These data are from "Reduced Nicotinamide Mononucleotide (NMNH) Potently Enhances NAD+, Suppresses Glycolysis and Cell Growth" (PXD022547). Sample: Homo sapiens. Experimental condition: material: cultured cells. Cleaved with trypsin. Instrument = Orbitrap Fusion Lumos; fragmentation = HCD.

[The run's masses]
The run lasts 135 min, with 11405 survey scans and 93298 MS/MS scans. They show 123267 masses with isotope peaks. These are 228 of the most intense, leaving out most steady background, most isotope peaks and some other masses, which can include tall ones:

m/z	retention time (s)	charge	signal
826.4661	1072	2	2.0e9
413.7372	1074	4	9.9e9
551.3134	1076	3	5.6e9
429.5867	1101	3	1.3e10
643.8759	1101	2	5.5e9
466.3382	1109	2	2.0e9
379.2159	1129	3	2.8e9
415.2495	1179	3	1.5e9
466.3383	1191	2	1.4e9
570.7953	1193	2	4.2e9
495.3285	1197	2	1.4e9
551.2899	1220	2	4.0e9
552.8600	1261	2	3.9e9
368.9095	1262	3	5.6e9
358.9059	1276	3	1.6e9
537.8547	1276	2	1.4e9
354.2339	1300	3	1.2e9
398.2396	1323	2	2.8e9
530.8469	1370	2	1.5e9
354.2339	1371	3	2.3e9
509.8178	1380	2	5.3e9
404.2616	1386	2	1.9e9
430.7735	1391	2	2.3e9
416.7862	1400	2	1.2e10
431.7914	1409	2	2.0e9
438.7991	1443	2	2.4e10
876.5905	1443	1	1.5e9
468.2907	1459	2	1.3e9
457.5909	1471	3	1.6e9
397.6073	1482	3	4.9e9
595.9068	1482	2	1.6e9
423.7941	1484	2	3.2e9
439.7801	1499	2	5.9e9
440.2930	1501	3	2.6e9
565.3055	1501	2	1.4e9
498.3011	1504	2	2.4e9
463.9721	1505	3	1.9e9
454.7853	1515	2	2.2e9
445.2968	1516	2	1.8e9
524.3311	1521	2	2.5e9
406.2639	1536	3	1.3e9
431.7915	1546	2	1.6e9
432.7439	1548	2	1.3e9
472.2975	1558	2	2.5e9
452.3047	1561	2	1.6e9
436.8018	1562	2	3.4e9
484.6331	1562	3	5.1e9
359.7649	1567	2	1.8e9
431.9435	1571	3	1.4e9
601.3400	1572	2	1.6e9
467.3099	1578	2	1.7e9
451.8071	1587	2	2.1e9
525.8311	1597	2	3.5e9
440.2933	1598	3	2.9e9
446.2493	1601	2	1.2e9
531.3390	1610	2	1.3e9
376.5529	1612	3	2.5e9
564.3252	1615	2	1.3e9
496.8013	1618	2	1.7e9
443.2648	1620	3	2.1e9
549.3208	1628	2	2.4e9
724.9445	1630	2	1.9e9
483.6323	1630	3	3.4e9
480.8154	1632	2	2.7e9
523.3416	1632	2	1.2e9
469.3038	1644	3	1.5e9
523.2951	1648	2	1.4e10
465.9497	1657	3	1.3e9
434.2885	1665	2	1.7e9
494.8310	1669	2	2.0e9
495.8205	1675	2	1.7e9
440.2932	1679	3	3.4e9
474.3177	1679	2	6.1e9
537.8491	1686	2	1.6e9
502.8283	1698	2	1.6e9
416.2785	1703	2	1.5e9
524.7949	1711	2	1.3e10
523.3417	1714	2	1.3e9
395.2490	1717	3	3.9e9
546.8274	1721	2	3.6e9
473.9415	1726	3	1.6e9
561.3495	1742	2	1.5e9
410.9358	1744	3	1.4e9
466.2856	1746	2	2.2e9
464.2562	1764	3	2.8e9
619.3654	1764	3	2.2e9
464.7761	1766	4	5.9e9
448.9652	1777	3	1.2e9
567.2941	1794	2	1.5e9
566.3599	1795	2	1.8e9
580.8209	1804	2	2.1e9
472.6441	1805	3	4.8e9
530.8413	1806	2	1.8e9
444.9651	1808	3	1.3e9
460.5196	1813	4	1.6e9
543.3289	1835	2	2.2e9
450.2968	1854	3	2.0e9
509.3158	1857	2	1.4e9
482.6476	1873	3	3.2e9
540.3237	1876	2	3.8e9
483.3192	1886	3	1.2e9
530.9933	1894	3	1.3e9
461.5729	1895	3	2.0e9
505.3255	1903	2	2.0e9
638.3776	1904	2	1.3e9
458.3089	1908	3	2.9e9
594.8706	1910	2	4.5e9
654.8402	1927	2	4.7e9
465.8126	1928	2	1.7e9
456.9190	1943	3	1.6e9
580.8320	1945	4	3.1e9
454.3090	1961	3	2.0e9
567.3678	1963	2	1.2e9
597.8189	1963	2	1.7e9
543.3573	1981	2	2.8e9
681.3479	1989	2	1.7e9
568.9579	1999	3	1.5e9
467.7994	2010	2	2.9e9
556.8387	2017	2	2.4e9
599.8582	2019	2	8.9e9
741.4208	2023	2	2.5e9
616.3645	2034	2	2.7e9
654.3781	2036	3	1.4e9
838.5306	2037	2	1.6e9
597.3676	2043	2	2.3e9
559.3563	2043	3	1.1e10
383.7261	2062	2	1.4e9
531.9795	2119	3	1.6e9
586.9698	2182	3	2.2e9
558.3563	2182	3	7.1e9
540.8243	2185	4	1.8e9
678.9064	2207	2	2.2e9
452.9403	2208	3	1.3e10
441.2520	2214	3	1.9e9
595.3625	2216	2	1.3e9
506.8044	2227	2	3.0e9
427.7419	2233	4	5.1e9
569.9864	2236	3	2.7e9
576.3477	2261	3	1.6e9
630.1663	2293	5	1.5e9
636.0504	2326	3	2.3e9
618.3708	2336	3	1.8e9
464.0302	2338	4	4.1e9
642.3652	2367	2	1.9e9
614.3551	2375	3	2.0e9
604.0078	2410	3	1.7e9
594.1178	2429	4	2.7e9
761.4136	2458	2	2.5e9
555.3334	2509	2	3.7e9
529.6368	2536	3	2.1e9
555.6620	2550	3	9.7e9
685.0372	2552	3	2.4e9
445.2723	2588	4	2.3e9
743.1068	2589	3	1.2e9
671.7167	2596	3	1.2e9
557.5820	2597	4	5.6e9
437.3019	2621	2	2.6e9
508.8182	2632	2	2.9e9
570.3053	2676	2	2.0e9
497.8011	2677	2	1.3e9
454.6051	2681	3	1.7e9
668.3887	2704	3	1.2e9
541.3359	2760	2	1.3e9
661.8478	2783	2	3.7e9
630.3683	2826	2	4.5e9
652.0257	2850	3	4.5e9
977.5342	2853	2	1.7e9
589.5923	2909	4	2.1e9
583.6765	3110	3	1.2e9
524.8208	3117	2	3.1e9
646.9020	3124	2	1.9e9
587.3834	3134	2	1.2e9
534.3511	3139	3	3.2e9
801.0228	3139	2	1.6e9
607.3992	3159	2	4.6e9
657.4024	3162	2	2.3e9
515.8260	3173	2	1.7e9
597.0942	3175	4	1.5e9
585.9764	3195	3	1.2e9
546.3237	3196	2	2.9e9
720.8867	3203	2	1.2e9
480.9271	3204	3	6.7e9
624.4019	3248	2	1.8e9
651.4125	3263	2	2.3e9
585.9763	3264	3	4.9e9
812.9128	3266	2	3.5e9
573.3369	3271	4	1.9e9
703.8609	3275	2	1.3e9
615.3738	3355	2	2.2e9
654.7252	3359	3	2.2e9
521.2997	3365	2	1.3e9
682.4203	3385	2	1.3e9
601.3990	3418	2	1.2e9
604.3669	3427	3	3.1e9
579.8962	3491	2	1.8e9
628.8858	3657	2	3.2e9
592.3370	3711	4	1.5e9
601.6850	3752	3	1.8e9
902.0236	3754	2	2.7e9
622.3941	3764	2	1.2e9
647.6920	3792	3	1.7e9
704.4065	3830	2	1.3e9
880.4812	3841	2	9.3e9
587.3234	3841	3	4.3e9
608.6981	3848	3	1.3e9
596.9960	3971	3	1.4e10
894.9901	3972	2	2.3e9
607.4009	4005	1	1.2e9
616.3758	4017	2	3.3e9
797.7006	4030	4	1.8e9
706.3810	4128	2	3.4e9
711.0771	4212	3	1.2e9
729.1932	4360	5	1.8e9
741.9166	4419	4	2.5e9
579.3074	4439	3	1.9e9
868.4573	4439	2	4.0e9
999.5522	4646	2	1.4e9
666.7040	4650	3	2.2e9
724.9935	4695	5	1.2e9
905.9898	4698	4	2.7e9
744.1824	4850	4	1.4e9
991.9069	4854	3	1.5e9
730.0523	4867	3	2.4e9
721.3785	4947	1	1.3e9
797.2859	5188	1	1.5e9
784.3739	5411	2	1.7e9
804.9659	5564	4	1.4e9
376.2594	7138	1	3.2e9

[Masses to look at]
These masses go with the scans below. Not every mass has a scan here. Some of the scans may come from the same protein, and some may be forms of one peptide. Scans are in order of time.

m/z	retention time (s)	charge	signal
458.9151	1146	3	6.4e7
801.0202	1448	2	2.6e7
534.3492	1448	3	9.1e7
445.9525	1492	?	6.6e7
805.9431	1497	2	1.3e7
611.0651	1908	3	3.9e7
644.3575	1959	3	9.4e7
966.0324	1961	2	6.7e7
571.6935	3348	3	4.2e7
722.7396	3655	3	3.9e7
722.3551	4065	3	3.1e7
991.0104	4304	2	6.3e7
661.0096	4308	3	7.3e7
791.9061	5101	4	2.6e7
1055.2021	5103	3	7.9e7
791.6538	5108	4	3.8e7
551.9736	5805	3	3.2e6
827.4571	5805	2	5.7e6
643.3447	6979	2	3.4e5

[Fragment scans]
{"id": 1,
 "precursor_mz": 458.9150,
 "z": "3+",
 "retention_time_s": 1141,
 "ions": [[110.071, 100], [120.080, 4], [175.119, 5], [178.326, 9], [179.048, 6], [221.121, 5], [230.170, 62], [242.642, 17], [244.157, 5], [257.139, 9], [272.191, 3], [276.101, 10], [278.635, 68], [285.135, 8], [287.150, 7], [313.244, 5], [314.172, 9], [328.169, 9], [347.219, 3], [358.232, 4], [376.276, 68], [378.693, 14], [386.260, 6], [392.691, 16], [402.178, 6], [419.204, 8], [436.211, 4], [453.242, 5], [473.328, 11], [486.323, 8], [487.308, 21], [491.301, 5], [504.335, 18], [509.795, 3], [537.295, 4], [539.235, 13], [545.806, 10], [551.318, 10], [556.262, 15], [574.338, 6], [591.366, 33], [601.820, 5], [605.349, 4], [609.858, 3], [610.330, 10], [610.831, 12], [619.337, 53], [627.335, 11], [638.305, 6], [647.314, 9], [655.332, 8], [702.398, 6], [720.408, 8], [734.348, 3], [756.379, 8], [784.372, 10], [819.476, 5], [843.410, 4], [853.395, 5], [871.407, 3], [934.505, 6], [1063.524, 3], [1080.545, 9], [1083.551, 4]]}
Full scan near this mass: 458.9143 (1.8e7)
Peptide call: HFRDVESQK(tmt) - firm
Source protein: Protein LSM12 (LSM12, Q3MHD2)
Peak annotations: 110.071: immonium H; 376.276: y(1); 278.635: b(4)++; 230.170: cleaved tag; 619.337: y(8)++; 591.366: y(3); 487.308: y(2)-NH3; 504.335: y(2); 392.691: b(6)++; 556.262: b(4); 539.235: b(4)-NH3; 610.831: y(8)-NH3++; 627.335: a(5); 545.806: y(7)++; 610.330: y(8)-H2O++; 784.372: b(6); 257.139: a(2); 328.169: b(5)++; 285.135: b(2); 756.379: a(6); 720.408: y(4); 419.204: FRD internal; 655.332: b(5); 486.323: y(2)-H2O; 574.338: y(3)-NH3; 702.398: y(4)-H2O; 934.505: y(6); 638.305: b(5)-NH3; 453.242: precursor-NH3+++; 853.395: b(7)-H2O; 819.476: y(5); 221.121: b(3)++; 244.157: y(2)-NH3++; 537.295: y(7)-NH3++; 436.211: b(7)++; 843.410: a(7); 120.080: immonium F; 871.407: b(7)

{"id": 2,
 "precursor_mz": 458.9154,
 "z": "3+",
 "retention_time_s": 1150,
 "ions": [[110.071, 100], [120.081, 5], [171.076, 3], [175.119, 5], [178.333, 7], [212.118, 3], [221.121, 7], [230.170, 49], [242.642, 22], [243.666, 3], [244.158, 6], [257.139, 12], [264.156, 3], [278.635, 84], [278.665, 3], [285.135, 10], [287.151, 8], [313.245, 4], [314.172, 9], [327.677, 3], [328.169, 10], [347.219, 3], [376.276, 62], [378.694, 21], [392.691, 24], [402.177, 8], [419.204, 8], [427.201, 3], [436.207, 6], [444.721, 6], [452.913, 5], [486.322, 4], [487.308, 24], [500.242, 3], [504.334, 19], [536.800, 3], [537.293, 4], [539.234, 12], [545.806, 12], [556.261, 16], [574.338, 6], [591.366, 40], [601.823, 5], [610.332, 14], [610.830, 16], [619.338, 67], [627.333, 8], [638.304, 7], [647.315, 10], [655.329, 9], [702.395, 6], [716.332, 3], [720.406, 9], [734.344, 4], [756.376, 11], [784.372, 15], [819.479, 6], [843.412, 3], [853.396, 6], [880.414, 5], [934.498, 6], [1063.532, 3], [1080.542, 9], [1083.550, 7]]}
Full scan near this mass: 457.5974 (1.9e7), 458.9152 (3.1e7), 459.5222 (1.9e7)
Same precursor as scan 1 and at about the same time. Recurring here: that scan's y(1), y(2), y(3), y(4), y(5), y(6), y(7)++ and y(8)++.
Peptide call: HFRDVESQK(tmt) - firm
Source protein: Protein LSM12 (LSM12, Q3MHD2)
Peak annotations: 110.071: immonium H; 278.635: b(4)++; 619.338: y(8)++; 376.276: y(1); 230.170: cleaved tag; 591.366: y(3); 392.691: b(6)++; 487.308: y(2)-NH3; 504.334: y(2); 556.261: b(4); 610.830: y(8)-NH3++; 784.372: b(6); 610.332: y(8)-H2O++; 257.139: a(2); 545.806: y(7)++; 539.234: b(4)-NH3; 756.376: a(6); 328.169: b(5)++; 285.135: b(2); 655.329: b(5); 720.406: y(4); 627.333: a(5); 419.204: FRD internal; 638.304: b(5)-NH3; 221.121: b(3)++; 702.395: y(4)-H2O; 574.338: y(3)-NH3; 244.158: y(2)-NH3++; 853.396: b(7)-H2O; 436.207: b(7)++; 934.498: y(6); 819.479: y(5); 452.913: precursor-H2O+++; 120.081: immonium F; 537.293: y(7)-NH3++; 486.322: y(2)-H2O; 536.800: y(7)-H2O++; 500.242: b(8)++; 427.201: b(7)-H2O++; 212.118: b(3)-H2O++

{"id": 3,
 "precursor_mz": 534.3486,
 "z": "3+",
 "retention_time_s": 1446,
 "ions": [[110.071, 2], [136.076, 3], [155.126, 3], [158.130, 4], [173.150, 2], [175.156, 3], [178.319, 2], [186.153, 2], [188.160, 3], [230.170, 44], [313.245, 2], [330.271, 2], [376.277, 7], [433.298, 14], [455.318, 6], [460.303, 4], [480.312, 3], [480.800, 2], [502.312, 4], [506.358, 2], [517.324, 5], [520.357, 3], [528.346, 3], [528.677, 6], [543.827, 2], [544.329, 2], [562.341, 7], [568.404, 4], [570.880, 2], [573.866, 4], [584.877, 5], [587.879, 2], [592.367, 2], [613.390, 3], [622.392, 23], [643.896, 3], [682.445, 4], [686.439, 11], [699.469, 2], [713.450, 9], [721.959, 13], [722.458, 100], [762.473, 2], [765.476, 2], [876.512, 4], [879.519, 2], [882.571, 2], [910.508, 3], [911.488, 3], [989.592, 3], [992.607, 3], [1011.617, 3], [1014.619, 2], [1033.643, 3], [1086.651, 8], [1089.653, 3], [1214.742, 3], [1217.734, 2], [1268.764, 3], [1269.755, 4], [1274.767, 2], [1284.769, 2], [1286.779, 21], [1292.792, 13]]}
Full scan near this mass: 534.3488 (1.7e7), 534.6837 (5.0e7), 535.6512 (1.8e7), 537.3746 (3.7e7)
Peptide call: K(tmt)PLNK(tmt)EGK(tmt) - good
Source protein: Small ribosomal subunit protein eS6 (RPS6, P62753)
Peak annotations: 230.170: cleaved tag; 622.392: y(7)++; 433.298: y(2); 562.341: y(3); 376.277: y(1); 528.677: precursor-NH3+++; 455.318: b(2); 517.324: y(5)++; 584.877: b(6)++; 573.866: y(6)++; 682.445: b(4); 460.303: y(4)++; 568.404: b(3); 613.390: b(7)++; 1033.643: y(5); 528.346: precursor-H2O+++; 520.357: b(5)++; 544.329: y(3)-H2O; 330.271: a(1)

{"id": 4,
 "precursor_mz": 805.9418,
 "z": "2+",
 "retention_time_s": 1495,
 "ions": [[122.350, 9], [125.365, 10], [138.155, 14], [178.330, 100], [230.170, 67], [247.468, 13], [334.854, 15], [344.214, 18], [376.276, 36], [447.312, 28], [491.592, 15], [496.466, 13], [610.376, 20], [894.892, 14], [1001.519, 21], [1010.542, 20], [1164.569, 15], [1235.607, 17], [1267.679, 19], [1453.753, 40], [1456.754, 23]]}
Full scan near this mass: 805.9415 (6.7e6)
Peptide call: NK(tmt)EEAAEYAK(tmt) - fair
Source protein: Small ribosomal subunit protein eS6 (RPS6, P62753), if the peptide is right
Peak annotations: 230.170: cleaved tag; 376.276: y(1); 447.312: y(2); 1001.519: b(7); 1010.542: y(7); 610.376: y(3); 1235.607: b(9); 1164.569: b(8)

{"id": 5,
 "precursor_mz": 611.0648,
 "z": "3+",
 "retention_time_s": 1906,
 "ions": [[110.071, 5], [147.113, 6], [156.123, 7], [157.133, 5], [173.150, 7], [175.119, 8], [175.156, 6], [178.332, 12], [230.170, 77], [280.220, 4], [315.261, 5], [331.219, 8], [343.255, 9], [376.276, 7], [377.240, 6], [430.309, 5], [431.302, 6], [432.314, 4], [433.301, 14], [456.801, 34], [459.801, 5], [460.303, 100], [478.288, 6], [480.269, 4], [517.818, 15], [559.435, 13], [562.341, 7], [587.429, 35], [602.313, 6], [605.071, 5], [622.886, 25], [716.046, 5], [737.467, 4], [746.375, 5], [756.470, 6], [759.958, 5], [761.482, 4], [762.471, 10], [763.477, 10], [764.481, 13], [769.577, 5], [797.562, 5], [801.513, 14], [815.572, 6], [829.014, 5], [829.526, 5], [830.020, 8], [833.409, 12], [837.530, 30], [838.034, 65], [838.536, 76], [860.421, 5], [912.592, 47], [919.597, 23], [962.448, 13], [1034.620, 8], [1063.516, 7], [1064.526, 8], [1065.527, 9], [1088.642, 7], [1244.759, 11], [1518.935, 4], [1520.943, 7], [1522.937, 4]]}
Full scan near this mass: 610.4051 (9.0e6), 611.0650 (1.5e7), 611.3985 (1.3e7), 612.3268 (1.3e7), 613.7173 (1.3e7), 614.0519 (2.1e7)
Against scan 3, the neutral mass is about 230.15 Da heavier. The peaks in common include that scan's y(1), y(2), y(3) and y(4)++. Shifted by that mass: that scan's b(4) to 912.592.
Peptide call: (tmt)-K(tmt)PLN(deam)K(tmt)EGK(tmt) - firm
Source protein: Small ribosomal subunit protein eS6 (RPS6, P62753)
Peak annotations: 460.303: y(4)++; 230.170: cleaved tag; 912.592: b(4); 587.429: b(1); 456.801: b(4)++; 622.886: y(7)++; 919.597: y(4); 517.818: y(5)++; 433.301: y(2); 559.435: a(1); 1244.759: y(7); 1034.620: y(5); 376.276: y(1); 562.341: y(3); 605.071: precursor-H2O+++; 769.577: a(3); 797.562: b(3)

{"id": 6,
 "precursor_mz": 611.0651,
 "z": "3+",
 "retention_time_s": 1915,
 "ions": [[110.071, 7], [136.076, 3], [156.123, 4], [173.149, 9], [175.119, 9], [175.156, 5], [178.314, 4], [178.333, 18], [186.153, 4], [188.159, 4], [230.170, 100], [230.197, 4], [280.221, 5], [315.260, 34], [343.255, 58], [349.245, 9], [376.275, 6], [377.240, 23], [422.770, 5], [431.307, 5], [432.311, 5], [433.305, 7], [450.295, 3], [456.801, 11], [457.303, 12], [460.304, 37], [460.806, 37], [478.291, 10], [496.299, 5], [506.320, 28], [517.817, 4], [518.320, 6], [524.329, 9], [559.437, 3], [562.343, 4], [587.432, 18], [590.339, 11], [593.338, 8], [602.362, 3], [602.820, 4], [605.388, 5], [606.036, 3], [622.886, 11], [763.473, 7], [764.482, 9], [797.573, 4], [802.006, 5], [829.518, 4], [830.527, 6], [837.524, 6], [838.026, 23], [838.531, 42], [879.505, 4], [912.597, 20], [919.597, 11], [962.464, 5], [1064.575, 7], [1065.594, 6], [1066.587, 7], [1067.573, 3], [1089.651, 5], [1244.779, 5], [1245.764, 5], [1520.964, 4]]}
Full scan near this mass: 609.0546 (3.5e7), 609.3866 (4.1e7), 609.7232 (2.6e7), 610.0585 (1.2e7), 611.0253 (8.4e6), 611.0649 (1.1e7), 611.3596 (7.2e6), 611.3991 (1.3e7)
Same precursor as scan 5 and at about the same time. The peaks in common include that scan's y(1), y(2), y(3), y(4), y(4)++, y(5)++, y(7) and y(7)++.
Peptide call: (tmt)-K(tmt)PLN(deam)K(tmt)EGK(tmt) - firm
Source protein: Small ribosomal subunit protein eS6 (RPS6, P62753)
Peak annotations: 230.170: cleaved tag; 460.304: y(4)++; 460.806: y(4)++ isotope; 912.597: b(4); 587.432: b(1); 457.303: b(4)++ isotope; 456.801: b(4)++; 622.886: y(7)++; 919.597: y(4); 433.305: y(2); 376.275: y(1); 1244.779: y(7); 605.388: precursor-NH3+++; 797.573: b(3); 562.343: y(3); 517.817: y(5)++; 559.437: a(1)

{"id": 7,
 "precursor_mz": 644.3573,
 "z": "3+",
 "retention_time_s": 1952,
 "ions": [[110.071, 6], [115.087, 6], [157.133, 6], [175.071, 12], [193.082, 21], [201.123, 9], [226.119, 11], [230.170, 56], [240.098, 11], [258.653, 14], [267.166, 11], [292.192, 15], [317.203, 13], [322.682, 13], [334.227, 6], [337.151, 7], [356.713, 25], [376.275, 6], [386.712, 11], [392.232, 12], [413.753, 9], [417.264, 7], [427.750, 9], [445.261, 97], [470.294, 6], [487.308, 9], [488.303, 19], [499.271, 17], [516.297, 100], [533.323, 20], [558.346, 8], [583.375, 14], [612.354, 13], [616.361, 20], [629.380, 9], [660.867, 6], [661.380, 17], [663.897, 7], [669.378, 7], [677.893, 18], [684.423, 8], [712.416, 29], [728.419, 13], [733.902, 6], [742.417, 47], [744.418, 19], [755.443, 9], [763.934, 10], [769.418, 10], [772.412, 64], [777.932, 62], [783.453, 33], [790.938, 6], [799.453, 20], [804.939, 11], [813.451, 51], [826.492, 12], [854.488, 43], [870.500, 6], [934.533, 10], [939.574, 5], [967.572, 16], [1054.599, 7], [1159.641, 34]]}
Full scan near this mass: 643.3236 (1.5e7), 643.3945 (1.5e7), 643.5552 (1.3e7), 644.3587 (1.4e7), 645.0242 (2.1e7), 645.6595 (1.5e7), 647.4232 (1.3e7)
Peptide call: (tmt)-SQAQQPQK(tmt)EAALSS - firm
Source protein: Protein LSM12 (LSM12, Q3MHD2)
Peak annotations: 516.297: b(3); 445.261: b(2); 772.412: b(5); 777.932: b(10)++; 230.170: cleaved tag; 813.451: b(11)++; 742.417: b(9)++; 854.488: PQK(tmt)EAA internal; 1159.641: y(9); 783.453: PQK(tmt)EA internal; 712.416: PQK(tmt)E internal; 193.082: y(2); 744.418: a(5); 488.303: a(3); 677.893: b(8)++; 499.271: b(3)-NH3; 583.375: PQK(tmt) internal; 317.203: b(1); 175.071: y(2)-H2O; 804.939: b(11)-NH3++; 226.119: QP internal; 934.533: y(7); 769.418: b(10)-NH3++; 629.380: K(tmt)EAA internal; 201.123: LS internal; 487.308: K(tmt)E internal; 558.346: K(tmt)EA internal; 417.264: a(2); 669.378: b(8)-NH3++; 733.902: b(9)-NH3++

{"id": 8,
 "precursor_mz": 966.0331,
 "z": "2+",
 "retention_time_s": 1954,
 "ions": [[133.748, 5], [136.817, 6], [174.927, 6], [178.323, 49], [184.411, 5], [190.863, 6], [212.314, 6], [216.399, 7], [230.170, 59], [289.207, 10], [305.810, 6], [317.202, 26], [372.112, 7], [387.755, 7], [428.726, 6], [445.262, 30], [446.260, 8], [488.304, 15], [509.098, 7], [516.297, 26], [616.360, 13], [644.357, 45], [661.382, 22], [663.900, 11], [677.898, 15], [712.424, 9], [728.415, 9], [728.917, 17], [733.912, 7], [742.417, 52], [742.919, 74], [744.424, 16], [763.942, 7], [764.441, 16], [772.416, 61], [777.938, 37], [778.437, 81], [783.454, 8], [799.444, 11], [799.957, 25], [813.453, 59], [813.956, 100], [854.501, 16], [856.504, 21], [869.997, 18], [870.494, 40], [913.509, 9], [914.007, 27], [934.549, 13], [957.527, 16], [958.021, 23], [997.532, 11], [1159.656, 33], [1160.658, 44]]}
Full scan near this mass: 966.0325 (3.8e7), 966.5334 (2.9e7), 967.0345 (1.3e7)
Same neutral mass as scan 7, in a different charge state and at about the same time. Shared peaks include that scan's b(3), b(5), b(8)++, b(9)++, b(10)++, b(11)++, y(7) and y(9).
Peptide call: (tmt)-SQAQQPQK(tmt)EAALSS - firm
Source protein: Protein LSM12 (LSM12, Q3MHD2)
Peak annotations: 813.956: b(11)++ isotope; 742.919: b(9)++ isotope; 772.416: b(5); 813.453: b(11)++; 230.170: cleaved tag; 742.417: b(9)++; 644.357: b(4); 1160.658: y(9) isotope; 777.938: b(10)++; 1159.656: y(9); 445.262: b(2); 516.297: b(3); 317.202: b(1); 958.021: precursor-NH3++ isotope; 869.997: b(12)++; 744.424: a(5); 957.527: precursor-NH3++; 677.898: b(8)++; 488.304: a(3); 616.360: a(4); 934.549: y(7); 997.532: b(7); 289.207: a(1); 712.424: PQK(tmt)E internal; 913.509: b(13)++; 783.454: PQK(tmt)EA internal; 733.912: b(9)-NH3++

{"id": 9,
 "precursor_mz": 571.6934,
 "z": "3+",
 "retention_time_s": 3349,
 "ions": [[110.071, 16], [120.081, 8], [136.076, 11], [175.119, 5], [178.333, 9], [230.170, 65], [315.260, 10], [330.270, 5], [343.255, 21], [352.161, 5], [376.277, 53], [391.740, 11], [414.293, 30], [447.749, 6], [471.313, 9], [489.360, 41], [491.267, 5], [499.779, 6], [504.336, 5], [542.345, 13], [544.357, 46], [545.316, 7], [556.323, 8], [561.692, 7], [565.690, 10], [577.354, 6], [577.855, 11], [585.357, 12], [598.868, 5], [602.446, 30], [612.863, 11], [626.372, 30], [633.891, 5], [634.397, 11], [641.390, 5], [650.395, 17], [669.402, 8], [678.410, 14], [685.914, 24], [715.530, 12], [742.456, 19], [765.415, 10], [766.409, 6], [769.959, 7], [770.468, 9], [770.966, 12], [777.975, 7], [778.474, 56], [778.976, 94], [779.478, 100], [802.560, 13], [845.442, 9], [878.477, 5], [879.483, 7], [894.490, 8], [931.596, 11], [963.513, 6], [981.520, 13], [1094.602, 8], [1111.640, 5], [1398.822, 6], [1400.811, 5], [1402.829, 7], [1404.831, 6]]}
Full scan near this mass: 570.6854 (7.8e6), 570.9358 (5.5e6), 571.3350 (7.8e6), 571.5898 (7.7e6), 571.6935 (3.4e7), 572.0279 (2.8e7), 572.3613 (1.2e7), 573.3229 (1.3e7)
Peptide call: (tmt)-LAPDRESLLLK(tmt) - firm
Source protein: Rho GTPase-activating protein 5 (ARHGAP5, Q13017)
Peak annotations: 230.170: cleaved tag; 376.277: y(1); 544.357: y(7)++; 489.360: y(2); 626.372: b(4); 414.293: b(2); 602.446: y(3); 685.914: y(10)++; 343.255: b(1); 650.395: y(9)++; 802.560: y(5); 981.520: b(7)-NH3; 715.530: y(4); 612.863: b(9)++; 391.740: b(5)++; 565.690: precursor-H2O+++; 315.260: a(1); 894.490: b(6)-NH3; 669.402: b(10)++; 556.323: b(8)++; 1094.602: b(8)-NH3; 447.749: b(6)-NH3++; 499.779: b(7)++; 491.267: b(7)-NH3++; 641.390: y(9)-H2O++; 1111.640: b(8)

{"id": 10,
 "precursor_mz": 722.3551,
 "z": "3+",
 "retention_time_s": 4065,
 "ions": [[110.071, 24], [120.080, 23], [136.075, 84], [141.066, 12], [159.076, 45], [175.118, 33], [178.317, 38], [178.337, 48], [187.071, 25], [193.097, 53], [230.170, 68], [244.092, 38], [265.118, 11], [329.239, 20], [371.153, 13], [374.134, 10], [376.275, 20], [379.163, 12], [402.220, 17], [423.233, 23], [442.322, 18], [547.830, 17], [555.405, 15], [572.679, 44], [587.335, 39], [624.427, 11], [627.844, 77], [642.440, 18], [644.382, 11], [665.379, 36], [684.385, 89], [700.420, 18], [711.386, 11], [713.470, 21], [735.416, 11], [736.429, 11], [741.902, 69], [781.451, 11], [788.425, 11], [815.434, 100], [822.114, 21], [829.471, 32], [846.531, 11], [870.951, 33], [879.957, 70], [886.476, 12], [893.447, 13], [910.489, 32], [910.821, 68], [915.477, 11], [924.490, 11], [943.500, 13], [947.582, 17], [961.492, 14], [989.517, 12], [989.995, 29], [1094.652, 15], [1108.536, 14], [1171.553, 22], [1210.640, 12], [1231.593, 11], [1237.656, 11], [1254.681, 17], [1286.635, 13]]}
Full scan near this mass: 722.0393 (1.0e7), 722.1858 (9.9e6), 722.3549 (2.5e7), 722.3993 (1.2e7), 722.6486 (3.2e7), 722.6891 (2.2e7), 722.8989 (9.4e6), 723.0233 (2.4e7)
Peptide call: unknown

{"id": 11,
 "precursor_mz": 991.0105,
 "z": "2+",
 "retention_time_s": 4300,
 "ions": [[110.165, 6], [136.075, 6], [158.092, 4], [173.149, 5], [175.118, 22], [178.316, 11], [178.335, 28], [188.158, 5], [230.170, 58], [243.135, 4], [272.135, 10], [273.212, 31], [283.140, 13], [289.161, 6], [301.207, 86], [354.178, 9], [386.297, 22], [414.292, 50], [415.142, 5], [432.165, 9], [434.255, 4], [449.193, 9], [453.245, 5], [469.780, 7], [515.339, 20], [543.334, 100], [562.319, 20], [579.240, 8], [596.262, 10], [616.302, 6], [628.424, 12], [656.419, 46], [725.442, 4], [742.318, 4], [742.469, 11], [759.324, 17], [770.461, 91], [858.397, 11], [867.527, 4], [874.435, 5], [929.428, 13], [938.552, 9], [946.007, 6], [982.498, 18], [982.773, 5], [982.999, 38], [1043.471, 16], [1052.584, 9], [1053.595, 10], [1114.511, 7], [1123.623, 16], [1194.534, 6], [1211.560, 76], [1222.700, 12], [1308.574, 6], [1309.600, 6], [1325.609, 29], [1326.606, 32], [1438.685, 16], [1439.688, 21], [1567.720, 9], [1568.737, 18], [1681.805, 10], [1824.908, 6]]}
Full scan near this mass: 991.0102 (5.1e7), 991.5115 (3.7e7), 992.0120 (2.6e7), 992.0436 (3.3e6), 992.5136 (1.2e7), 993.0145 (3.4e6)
Peptide call: (tmt)-AIELNPANAVYFC(cam)NR - firm
Source protein: Small glutamine-rich tetratricopeptide repeat-containing protein alpha (SGTA, O43765)
Peak annotations: 543.334: b(3); 770.461: b(5); 301.207: b(1); 1211.560: y(10); 230.170: cleaved tag; 414.292: b(2); 656.419: b(4); 982.999: precursor-NH3++ isotope; 1326.606: y(11) isotope; 273.212: a(1); 1325.609: y(11); 386.297: a(2); 175.118: y(1); 1439.688: y(12) isotope; 515.339: a(3); 982.498: precursor-NH3++; 759.324: y(5); 1438.685: y(12); 1043.471: y(8); 1123.623: b(9); 929.428: y(7); 283.140: NPA internal; 628.424: a(4); 1222.700: b(10); 742.469: a(5); 858.397: y(6); 1053.595: b(8) isotope; 272.135: y(2)-NH3; 596.262: y(4); 449.193: y(3); 938.552: b(7); 1567.720: y(13); 432.165: y(3)-NH3; 354.178: PANA internal; 1052.584: b(8); 579.240: y(4)-NH3; 1114.511: y(9); 289.161: y(2); 136.075: immonium Y; 1308.574: y(11)-NH3; 1194.534: y(10)-NH3; 453.245: PANAV internal; 243.135: IE internal; 158.092: y(1)-NH3

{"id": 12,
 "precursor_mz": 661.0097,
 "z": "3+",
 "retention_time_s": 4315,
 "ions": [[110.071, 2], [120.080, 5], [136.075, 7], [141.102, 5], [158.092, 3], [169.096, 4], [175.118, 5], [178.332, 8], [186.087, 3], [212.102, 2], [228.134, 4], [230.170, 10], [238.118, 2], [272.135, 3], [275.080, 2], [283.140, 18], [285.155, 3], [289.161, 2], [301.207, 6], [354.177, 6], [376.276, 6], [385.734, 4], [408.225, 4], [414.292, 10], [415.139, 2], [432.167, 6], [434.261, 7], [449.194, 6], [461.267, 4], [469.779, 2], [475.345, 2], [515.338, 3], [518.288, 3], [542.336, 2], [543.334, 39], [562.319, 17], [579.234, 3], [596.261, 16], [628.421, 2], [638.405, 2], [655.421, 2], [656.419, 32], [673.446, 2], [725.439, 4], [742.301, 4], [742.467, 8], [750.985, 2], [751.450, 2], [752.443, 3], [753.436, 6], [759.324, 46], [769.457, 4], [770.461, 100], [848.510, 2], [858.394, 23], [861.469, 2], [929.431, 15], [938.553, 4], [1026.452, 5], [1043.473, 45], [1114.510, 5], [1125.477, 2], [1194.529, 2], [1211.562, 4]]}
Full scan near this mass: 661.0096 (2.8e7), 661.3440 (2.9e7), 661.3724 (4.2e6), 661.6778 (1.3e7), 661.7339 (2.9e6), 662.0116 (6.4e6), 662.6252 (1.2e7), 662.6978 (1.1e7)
Same neutral mass as scan 11, in a different charge state and at about the same time. Shared peaks include that scan's y(3), y(4), y(5), y(6), y(7), y(8), y(9) and y(10).
Peptide call: (tmt)-AIELNPANAVYFC(cam)NR - firm
Source protein: Small glutamine-rich tetratricopeptide repeat-containing protein alpha (SGTA, O43765)
Peak annotations: 770.461: b(5); 759.324: y(5); 1043.473: y(8); 543.334: b(3); 656.419: b(4); 858.394: y(6); 283.140: NPA internal; 596.261: y(4); 929.431: y(7); 230.170: cleaved tag; 414.292: b(2); 742.467: a(5); 136.075: immonium Y; 354.177: PANA internal; 301.207: b(1); 753.436: b(5)-NH3; 449.194: y(3); 432.167: y(3)-NH3; 141.102: PA-CO internal; 175.118: y(1); 1026.452: y(8)-NH3; 120.080: immonium F; 1114.510: y(9); 938.553: b(7); 1211.562: y(10); 228.134: LN internal; 169.096: PA internal; 742.301: y(5)-NH3; 515.338: a(3); 579.234: y(4)-NH3; 158.092: y(1)-NH3; 186.087: AN internal; 285.155: NAV internal; 272.135: y(2)-NH3; 628.421: a(4); 212.102: NP internal; 289.161: y(2); 638.405: b(4)-H2O; 1194.529: y(10)-NH3; 275.080: C(cam)N internal

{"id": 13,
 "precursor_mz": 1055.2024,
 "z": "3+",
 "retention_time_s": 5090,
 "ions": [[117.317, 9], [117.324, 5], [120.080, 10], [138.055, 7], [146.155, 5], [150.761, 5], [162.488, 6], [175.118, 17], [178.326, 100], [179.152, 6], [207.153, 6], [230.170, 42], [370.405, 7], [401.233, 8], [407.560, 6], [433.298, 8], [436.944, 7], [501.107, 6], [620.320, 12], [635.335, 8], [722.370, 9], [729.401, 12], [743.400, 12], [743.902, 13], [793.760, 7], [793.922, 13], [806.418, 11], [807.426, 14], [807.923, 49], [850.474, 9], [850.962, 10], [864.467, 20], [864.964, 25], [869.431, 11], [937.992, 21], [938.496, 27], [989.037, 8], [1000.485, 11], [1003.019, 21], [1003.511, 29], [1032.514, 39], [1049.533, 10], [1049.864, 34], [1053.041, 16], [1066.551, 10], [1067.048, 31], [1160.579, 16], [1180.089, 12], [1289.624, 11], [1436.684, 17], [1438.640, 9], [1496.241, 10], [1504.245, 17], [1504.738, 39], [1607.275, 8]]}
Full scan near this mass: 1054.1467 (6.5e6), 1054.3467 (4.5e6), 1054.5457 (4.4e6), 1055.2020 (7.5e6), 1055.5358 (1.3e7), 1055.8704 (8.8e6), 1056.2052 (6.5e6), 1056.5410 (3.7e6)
Peptide call: (tmt)-GNFSSFMQK(tmt)EIFEQPESVVNTMR - firm
Source protein: Glutamine--fructose-6-phosphate aminotransferase [isomerizing] 1 (GFPT1, Q06210)
Peak annotations: 807.923: b(10)++; 230.170: cleaved tag; 1032.514: y(9); 1049.864: precursor-NH3+++ isotope; 938.496: b(12)++ isotope; 864.964: b(11)++ isotope; 937.992: b(12)++; 864.467: b(11)++; 1436.684: y(12); 175.118: y(1); 1160.579: y(10); 743.902: b(9)++ isotope; 743.400: b(9)++; 620.320: y(5); 806.418: y(7); 869.431: b(6); 1000.485: b(7); 1289.624: y(11); 1049.533: precursor-NH3+++; 1066.551: b(14)++; 120.080: immonium F; 722.370: b(5); 635.335: b(4); 401.233: b(2)

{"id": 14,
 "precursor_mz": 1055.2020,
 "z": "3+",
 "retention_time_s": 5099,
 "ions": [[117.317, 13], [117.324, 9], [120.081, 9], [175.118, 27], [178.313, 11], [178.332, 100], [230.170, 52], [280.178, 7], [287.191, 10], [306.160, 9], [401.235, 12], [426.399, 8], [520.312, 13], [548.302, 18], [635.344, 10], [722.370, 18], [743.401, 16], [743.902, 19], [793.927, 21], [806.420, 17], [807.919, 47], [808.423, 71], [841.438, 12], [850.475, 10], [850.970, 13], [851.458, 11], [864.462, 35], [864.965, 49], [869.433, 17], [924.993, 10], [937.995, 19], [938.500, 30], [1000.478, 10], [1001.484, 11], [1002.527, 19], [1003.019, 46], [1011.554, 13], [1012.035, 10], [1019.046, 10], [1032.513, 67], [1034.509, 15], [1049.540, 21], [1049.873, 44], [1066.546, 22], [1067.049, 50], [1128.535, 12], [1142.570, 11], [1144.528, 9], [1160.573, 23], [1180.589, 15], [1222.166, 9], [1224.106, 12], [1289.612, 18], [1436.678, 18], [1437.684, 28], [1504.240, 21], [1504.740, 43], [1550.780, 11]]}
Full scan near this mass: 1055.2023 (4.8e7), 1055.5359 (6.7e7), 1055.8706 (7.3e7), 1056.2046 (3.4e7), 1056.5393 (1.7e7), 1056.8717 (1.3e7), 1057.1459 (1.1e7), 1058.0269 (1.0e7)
Same precursor as scan 13 and at about the same time. Recurring here: scan 13's b(12)++, b(14)++, y(1), y(7), y(9), y(10), y(11) and y(12).
Peptide call: (tmt)-GNFSSFMQK(tmt)EIFEQPESVVNTMR - firm
Source protein: Glutamine--fructose-6-phosphate aminotransferase [isomerizing] 1 (GFPT1, Q06210)
Peak annotations: 808.423: b(10)++ isotope; 1032.513: y(9); 230.170: cleaved tag; 1067.049: b(14)++ isotope; 864.965: b(11)++ isotope; 807.919: b(10)++; 864.462: b(11)++; 938.500: b(12)++ isotope; 1437.684: y(12) isotope; 175.118: y(1); 1160.573: y(10); 1066.546: b(14)++; 937.995: b(12)++; 743.902: b(9)++ isotope; 1002.527: b(13)++; 548.302: b(3); 1436.678: y(12); 1289.612: y(11); 722.370: b(5); 806.420: y(7); 869.433: b(6); 743.401: b(9)++; 520.312: a(3); 841.438: a(6); 1128.535: b(8); 401.235: b(2); 1001.484: b(7) isotope; 1142.570: y(10)-H2O; 1000.478: b(7); 287.191: b(1); 306.160: y(2); 120.081: immonium F

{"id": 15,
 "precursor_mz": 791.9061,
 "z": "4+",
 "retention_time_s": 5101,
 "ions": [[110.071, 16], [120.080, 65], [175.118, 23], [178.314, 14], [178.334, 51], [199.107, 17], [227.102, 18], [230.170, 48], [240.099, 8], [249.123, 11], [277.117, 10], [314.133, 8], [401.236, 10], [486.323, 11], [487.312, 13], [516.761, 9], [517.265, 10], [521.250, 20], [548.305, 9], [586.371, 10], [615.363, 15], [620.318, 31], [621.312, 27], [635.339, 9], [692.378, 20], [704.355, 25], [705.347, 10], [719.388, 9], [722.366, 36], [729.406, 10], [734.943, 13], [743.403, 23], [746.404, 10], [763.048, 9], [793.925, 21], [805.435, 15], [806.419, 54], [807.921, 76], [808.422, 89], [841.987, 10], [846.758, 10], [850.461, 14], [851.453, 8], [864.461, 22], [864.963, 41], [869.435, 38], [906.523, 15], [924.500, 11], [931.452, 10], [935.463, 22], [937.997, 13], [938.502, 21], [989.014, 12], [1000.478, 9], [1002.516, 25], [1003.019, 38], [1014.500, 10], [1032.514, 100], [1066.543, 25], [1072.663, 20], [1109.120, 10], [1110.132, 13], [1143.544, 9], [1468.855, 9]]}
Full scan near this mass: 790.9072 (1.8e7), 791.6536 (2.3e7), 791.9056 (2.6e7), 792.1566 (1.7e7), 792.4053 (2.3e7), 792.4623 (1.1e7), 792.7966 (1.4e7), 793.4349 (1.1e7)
Peptide call: (tmt)-GNFSSFMQK(tmt)EIFEQPESVVNTMR as its M+1 isotope - firm
Source protein: Glutamine--fructose-6-phosphate aminotransferase [isomerizing] 1 (GFPT1, Q06210)
Peak annotations: 1032.514: y(9); 808.422: b(10)++ isotope; 807.921: b(10)++; 120.080: immonium F; 806.419: y(7); 230.170: cleaved tag; 864.963: b(11)++ isotope; 1003.019: b(13)++ isotope; 869.435: b(6); 722.366: b(5); 620.318: y(5); 704.355: b(5)-H2O; 1066.543: b(14)++; 1002.516: b(13)++; 175.118: y(1); 743.403: b(9)++; 935.463: y(8); 864.461: b(11)++; 938.502: b(12)++ isotope; 521.250: y(4); 227.102: PE internal; 199.107: PE-CO internal; 615.363: QK(tmt)E internal; 937.997: b(12)++; 486.323: QK(tmt) internal; 249.123: FE-CO internal; 746.404: MQK(tmt)E internal; 705.347: b(5)-NH3; 401.236: b(2); 277.117: FE internal; 1014.500: y(9)-H2O; 517.265: y(9)++ isotope; 719.388: y(6); 1000.478: b(7); 516.761: y(9)++; 1143.544: y(10)-NH3; 635.339: b(4); 548.305: b(3); 314.133: PES internal

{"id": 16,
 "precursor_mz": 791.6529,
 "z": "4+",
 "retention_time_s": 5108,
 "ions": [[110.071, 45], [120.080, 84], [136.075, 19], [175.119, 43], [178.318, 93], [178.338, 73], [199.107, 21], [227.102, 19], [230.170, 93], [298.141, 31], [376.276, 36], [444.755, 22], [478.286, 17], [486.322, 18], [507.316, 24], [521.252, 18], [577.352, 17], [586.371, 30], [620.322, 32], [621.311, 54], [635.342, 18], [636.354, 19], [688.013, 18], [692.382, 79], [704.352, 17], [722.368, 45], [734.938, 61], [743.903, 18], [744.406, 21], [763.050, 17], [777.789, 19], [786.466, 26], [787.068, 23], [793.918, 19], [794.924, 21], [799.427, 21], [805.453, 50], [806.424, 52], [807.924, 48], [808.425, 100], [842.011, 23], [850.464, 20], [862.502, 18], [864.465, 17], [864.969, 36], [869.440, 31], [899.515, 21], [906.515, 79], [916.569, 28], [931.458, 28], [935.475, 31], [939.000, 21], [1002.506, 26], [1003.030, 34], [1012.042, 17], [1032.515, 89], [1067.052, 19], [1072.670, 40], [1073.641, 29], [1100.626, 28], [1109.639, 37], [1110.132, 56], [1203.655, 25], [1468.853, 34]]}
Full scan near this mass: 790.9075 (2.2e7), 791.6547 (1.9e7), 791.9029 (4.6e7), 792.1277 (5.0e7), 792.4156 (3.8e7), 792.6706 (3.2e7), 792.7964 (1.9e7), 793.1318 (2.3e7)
The same neutral mass as scan 14, at another charge and at about the same time. Recurring here: scan 14's b(5), b(6), b(10)++, b(11)++, b(13)++, y(1), y(7) and y(9).
Peptide call: (tmt)-GNFSSFMQK(tmt)EIFEQPESVVNTMR - firm
Source protein: Glutamine--fructose-6-phosphate aminotransferase [isomerizing] 1 (GFPT1, Q06210)
Peak annotations: 230.170: cleaved tag; 1032.515: y(9); 120.080: immonium F; 806.424: y(7); 807.924: b(10)++; 722.368: b(5); 175.119: y(1); 620.322: y(5); 935.475: y(8); 869.440: b(6); 1002.506: b(13)++; 521.252: y(4); 635.342: b(4); 864.465: b(11)++; 704.352: b(5)-H2O

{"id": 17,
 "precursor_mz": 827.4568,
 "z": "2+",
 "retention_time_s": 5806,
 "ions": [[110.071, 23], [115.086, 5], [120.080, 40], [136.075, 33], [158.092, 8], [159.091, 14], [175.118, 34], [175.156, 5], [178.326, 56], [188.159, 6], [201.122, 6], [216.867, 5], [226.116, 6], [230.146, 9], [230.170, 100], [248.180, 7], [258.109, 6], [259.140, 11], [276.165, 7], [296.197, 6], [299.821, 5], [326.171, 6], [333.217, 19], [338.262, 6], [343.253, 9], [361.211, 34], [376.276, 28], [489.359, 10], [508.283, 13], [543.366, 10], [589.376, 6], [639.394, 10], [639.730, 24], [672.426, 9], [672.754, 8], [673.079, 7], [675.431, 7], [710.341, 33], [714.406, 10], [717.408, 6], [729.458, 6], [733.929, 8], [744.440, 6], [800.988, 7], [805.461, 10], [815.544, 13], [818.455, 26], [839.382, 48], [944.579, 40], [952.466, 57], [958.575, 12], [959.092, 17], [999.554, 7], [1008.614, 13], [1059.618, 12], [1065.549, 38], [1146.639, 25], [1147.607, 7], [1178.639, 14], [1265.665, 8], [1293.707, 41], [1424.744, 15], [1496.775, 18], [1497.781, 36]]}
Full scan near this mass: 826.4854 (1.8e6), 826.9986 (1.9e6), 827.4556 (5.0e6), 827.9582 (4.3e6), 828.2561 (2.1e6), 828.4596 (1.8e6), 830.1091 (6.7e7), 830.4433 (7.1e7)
Peptide call: (tmt)-MFSDEILLSLTR - firm
Source protein: Protein O-glucosyltransferase 3 (POGLUT3, Q7Z4H8)
Peak annotations: 230.170: cleaved tag; 952.466: b(6); 839.382: b(5); 1293.707: y(11); 120.080: immonium F; 944.579: y(8); 1065.549: b(7); 175.118: y(1); 361.211: b(1); 710.341: b(4); 818.455: precursor-H2O++; 1146.639: y(10); 333.217: a(1); 1178.639: b(8); 815.544: y(7); 508.283: b(2); 1059.618: y(9); 259.140: y(2)-NH3; 158.092: y(1)-NH3; 1265.665: b(9); 276.165: y(2); 201.122: LS internal; 589.376: y(5)

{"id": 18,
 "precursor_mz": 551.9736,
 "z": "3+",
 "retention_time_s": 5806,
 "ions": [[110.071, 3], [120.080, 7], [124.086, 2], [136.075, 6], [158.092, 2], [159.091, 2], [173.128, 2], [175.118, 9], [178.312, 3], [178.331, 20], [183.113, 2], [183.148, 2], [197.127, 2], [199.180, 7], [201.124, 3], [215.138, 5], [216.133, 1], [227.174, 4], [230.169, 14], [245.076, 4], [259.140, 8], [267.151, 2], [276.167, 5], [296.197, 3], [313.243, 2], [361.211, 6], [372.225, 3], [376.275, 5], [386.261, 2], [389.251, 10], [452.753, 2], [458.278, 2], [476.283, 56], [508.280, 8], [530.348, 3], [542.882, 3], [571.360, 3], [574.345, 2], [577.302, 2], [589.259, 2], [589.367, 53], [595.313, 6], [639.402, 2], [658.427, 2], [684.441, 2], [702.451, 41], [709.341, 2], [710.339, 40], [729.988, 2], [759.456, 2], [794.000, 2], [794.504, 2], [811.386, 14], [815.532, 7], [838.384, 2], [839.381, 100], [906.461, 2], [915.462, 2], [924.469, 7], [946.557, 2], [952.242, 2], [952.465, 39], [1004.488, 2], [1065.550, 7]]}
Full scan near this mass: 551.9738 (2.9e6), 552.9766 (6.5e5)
Same neutral mass as scan 17, at another charge and at about the same time. Shared peaks include that scan's b(4), b(5), b(6), b(7), y(1), y(2), y(5) and y(7).
Peptide call: (tmt)-MFSDEILLSLTR - firm
Source protein: Protein O-glucosyltransferase 3 (POGLUT3, Q7Z4H8)
Peak annotations: 839.381: b(5); 476.283: y(4); 589.367: y(5); 702.451: y(6); 710.339: b(4); 952.465: b(6); 230.169: cleaved tag; 811.386: a(5); 389.251: y(3); 175.118: y(1); 259.140: y(2)-NH3; 508.280: b(2); 1065.550: b(7); 199.180: IL-CO internal; 120.080: immonium F; 924.469: a(6); 815.532: y(7); 361.211: b(1); 595.313: b(3); 276.167: y(2); 215.138: LT internal; 245.076: DE internal; 227.174: IL internal; 201.124: LS internal; 571.360: y(5)-H2O; 372.225: y(3)-NH3; 173.128: LS-CO internal; 577.302: b(3)-H2O; 197.127: LT-H2O internal; 684.441: y(6)-H2O; 158.092: y(1)-NH3; 183.113: LS-H2O internal

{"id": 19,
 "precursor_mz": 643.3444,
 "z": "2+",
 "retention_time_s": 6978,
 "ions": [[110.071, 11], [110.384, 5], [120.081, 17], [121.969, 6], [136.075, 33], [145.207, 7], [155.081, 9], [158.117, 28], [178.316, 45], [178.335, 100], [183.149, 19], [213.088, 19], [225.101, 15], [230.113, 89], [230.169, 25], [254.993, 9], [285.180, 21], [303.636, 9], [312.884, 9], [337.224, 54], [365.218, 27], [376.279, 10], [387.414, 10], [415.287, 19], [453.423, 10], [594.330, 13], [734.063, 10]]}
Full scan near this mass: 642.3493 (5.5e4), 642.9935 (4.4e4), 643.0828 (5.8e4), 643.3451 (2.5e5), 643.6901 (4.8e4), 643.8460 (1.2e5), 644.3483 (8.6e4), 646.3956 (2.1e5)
Peptide call: not identified

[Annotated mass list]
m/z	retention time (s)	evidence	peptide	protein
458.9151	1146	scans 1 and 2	HFRDVESQK(tmt)	LSM12
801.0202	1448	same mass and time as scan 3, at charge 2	K(tmt)PLNK(tmt)EGK(tmt)	RPS6
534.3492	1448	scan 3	K(tmt)PLNK(tmt)EGK(tmt)	RPS6
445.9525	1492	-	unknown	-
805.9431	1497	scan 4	NK(tmt)EEAAEYAK(tmt) (uncertain)	RPS6, if the peptide is right
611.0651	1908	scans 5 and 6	(tmt)-K(tmt)PLN(deam)K(tmt)EGK(tmt)	RPS6
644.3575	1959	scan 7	(tmt)-SQAQQPQK(tmt)EAALSS	LSM12
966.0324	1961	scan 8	(tmt)-SQAQQPQK(tmt)EAALSS	LSM12
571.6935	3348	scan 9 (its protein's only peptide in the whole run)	(tmt)-LAPDRESLLLK(tmt)	ARHGAP5 (rests on one peptide)
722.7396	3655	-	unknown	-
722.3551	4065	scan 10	unknown	-
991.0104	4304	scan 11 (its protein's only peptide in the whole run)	(tmt)-AIELNPANAVYFC(cam)NR	SGTA (rests on one peptide)
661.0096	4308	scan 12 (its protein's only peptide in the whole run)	(tmt)-AIELNPANAVYFC(cam)NR	SGTA (rests on one peptide)
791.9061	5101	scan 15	(tmt)-GNFSSFMQK(tmt)EIFEQPESVVNTMR as its M+1 isotope	GFPT1
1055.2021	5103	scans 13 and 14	(tmt)-GNFSSFMQK(tmt)EIFEQPESVVNTMR	GFPT1
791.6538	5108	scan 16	(tmt)-GNFSSFMQK(tmt)EIFEQPESVVNTMR	GFPT1
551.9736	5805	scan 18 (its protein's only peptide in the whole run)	(tmt)-MFSDEILLSLTR	POGLUT3 (rests on one peptide)
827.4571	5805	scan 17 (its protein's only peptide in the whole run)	(tmt)-MFSDEILLSLTR	POGLUT3 (rests on one peptide)
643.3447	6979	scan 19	unknown	-

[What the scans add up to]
- Scans 1, 2, 7 and 8: 2 peptides of Protein LSM12 (LSM12, Q3MHD2). These scans cover residues 169-177 and 182-195 of its 195 residues.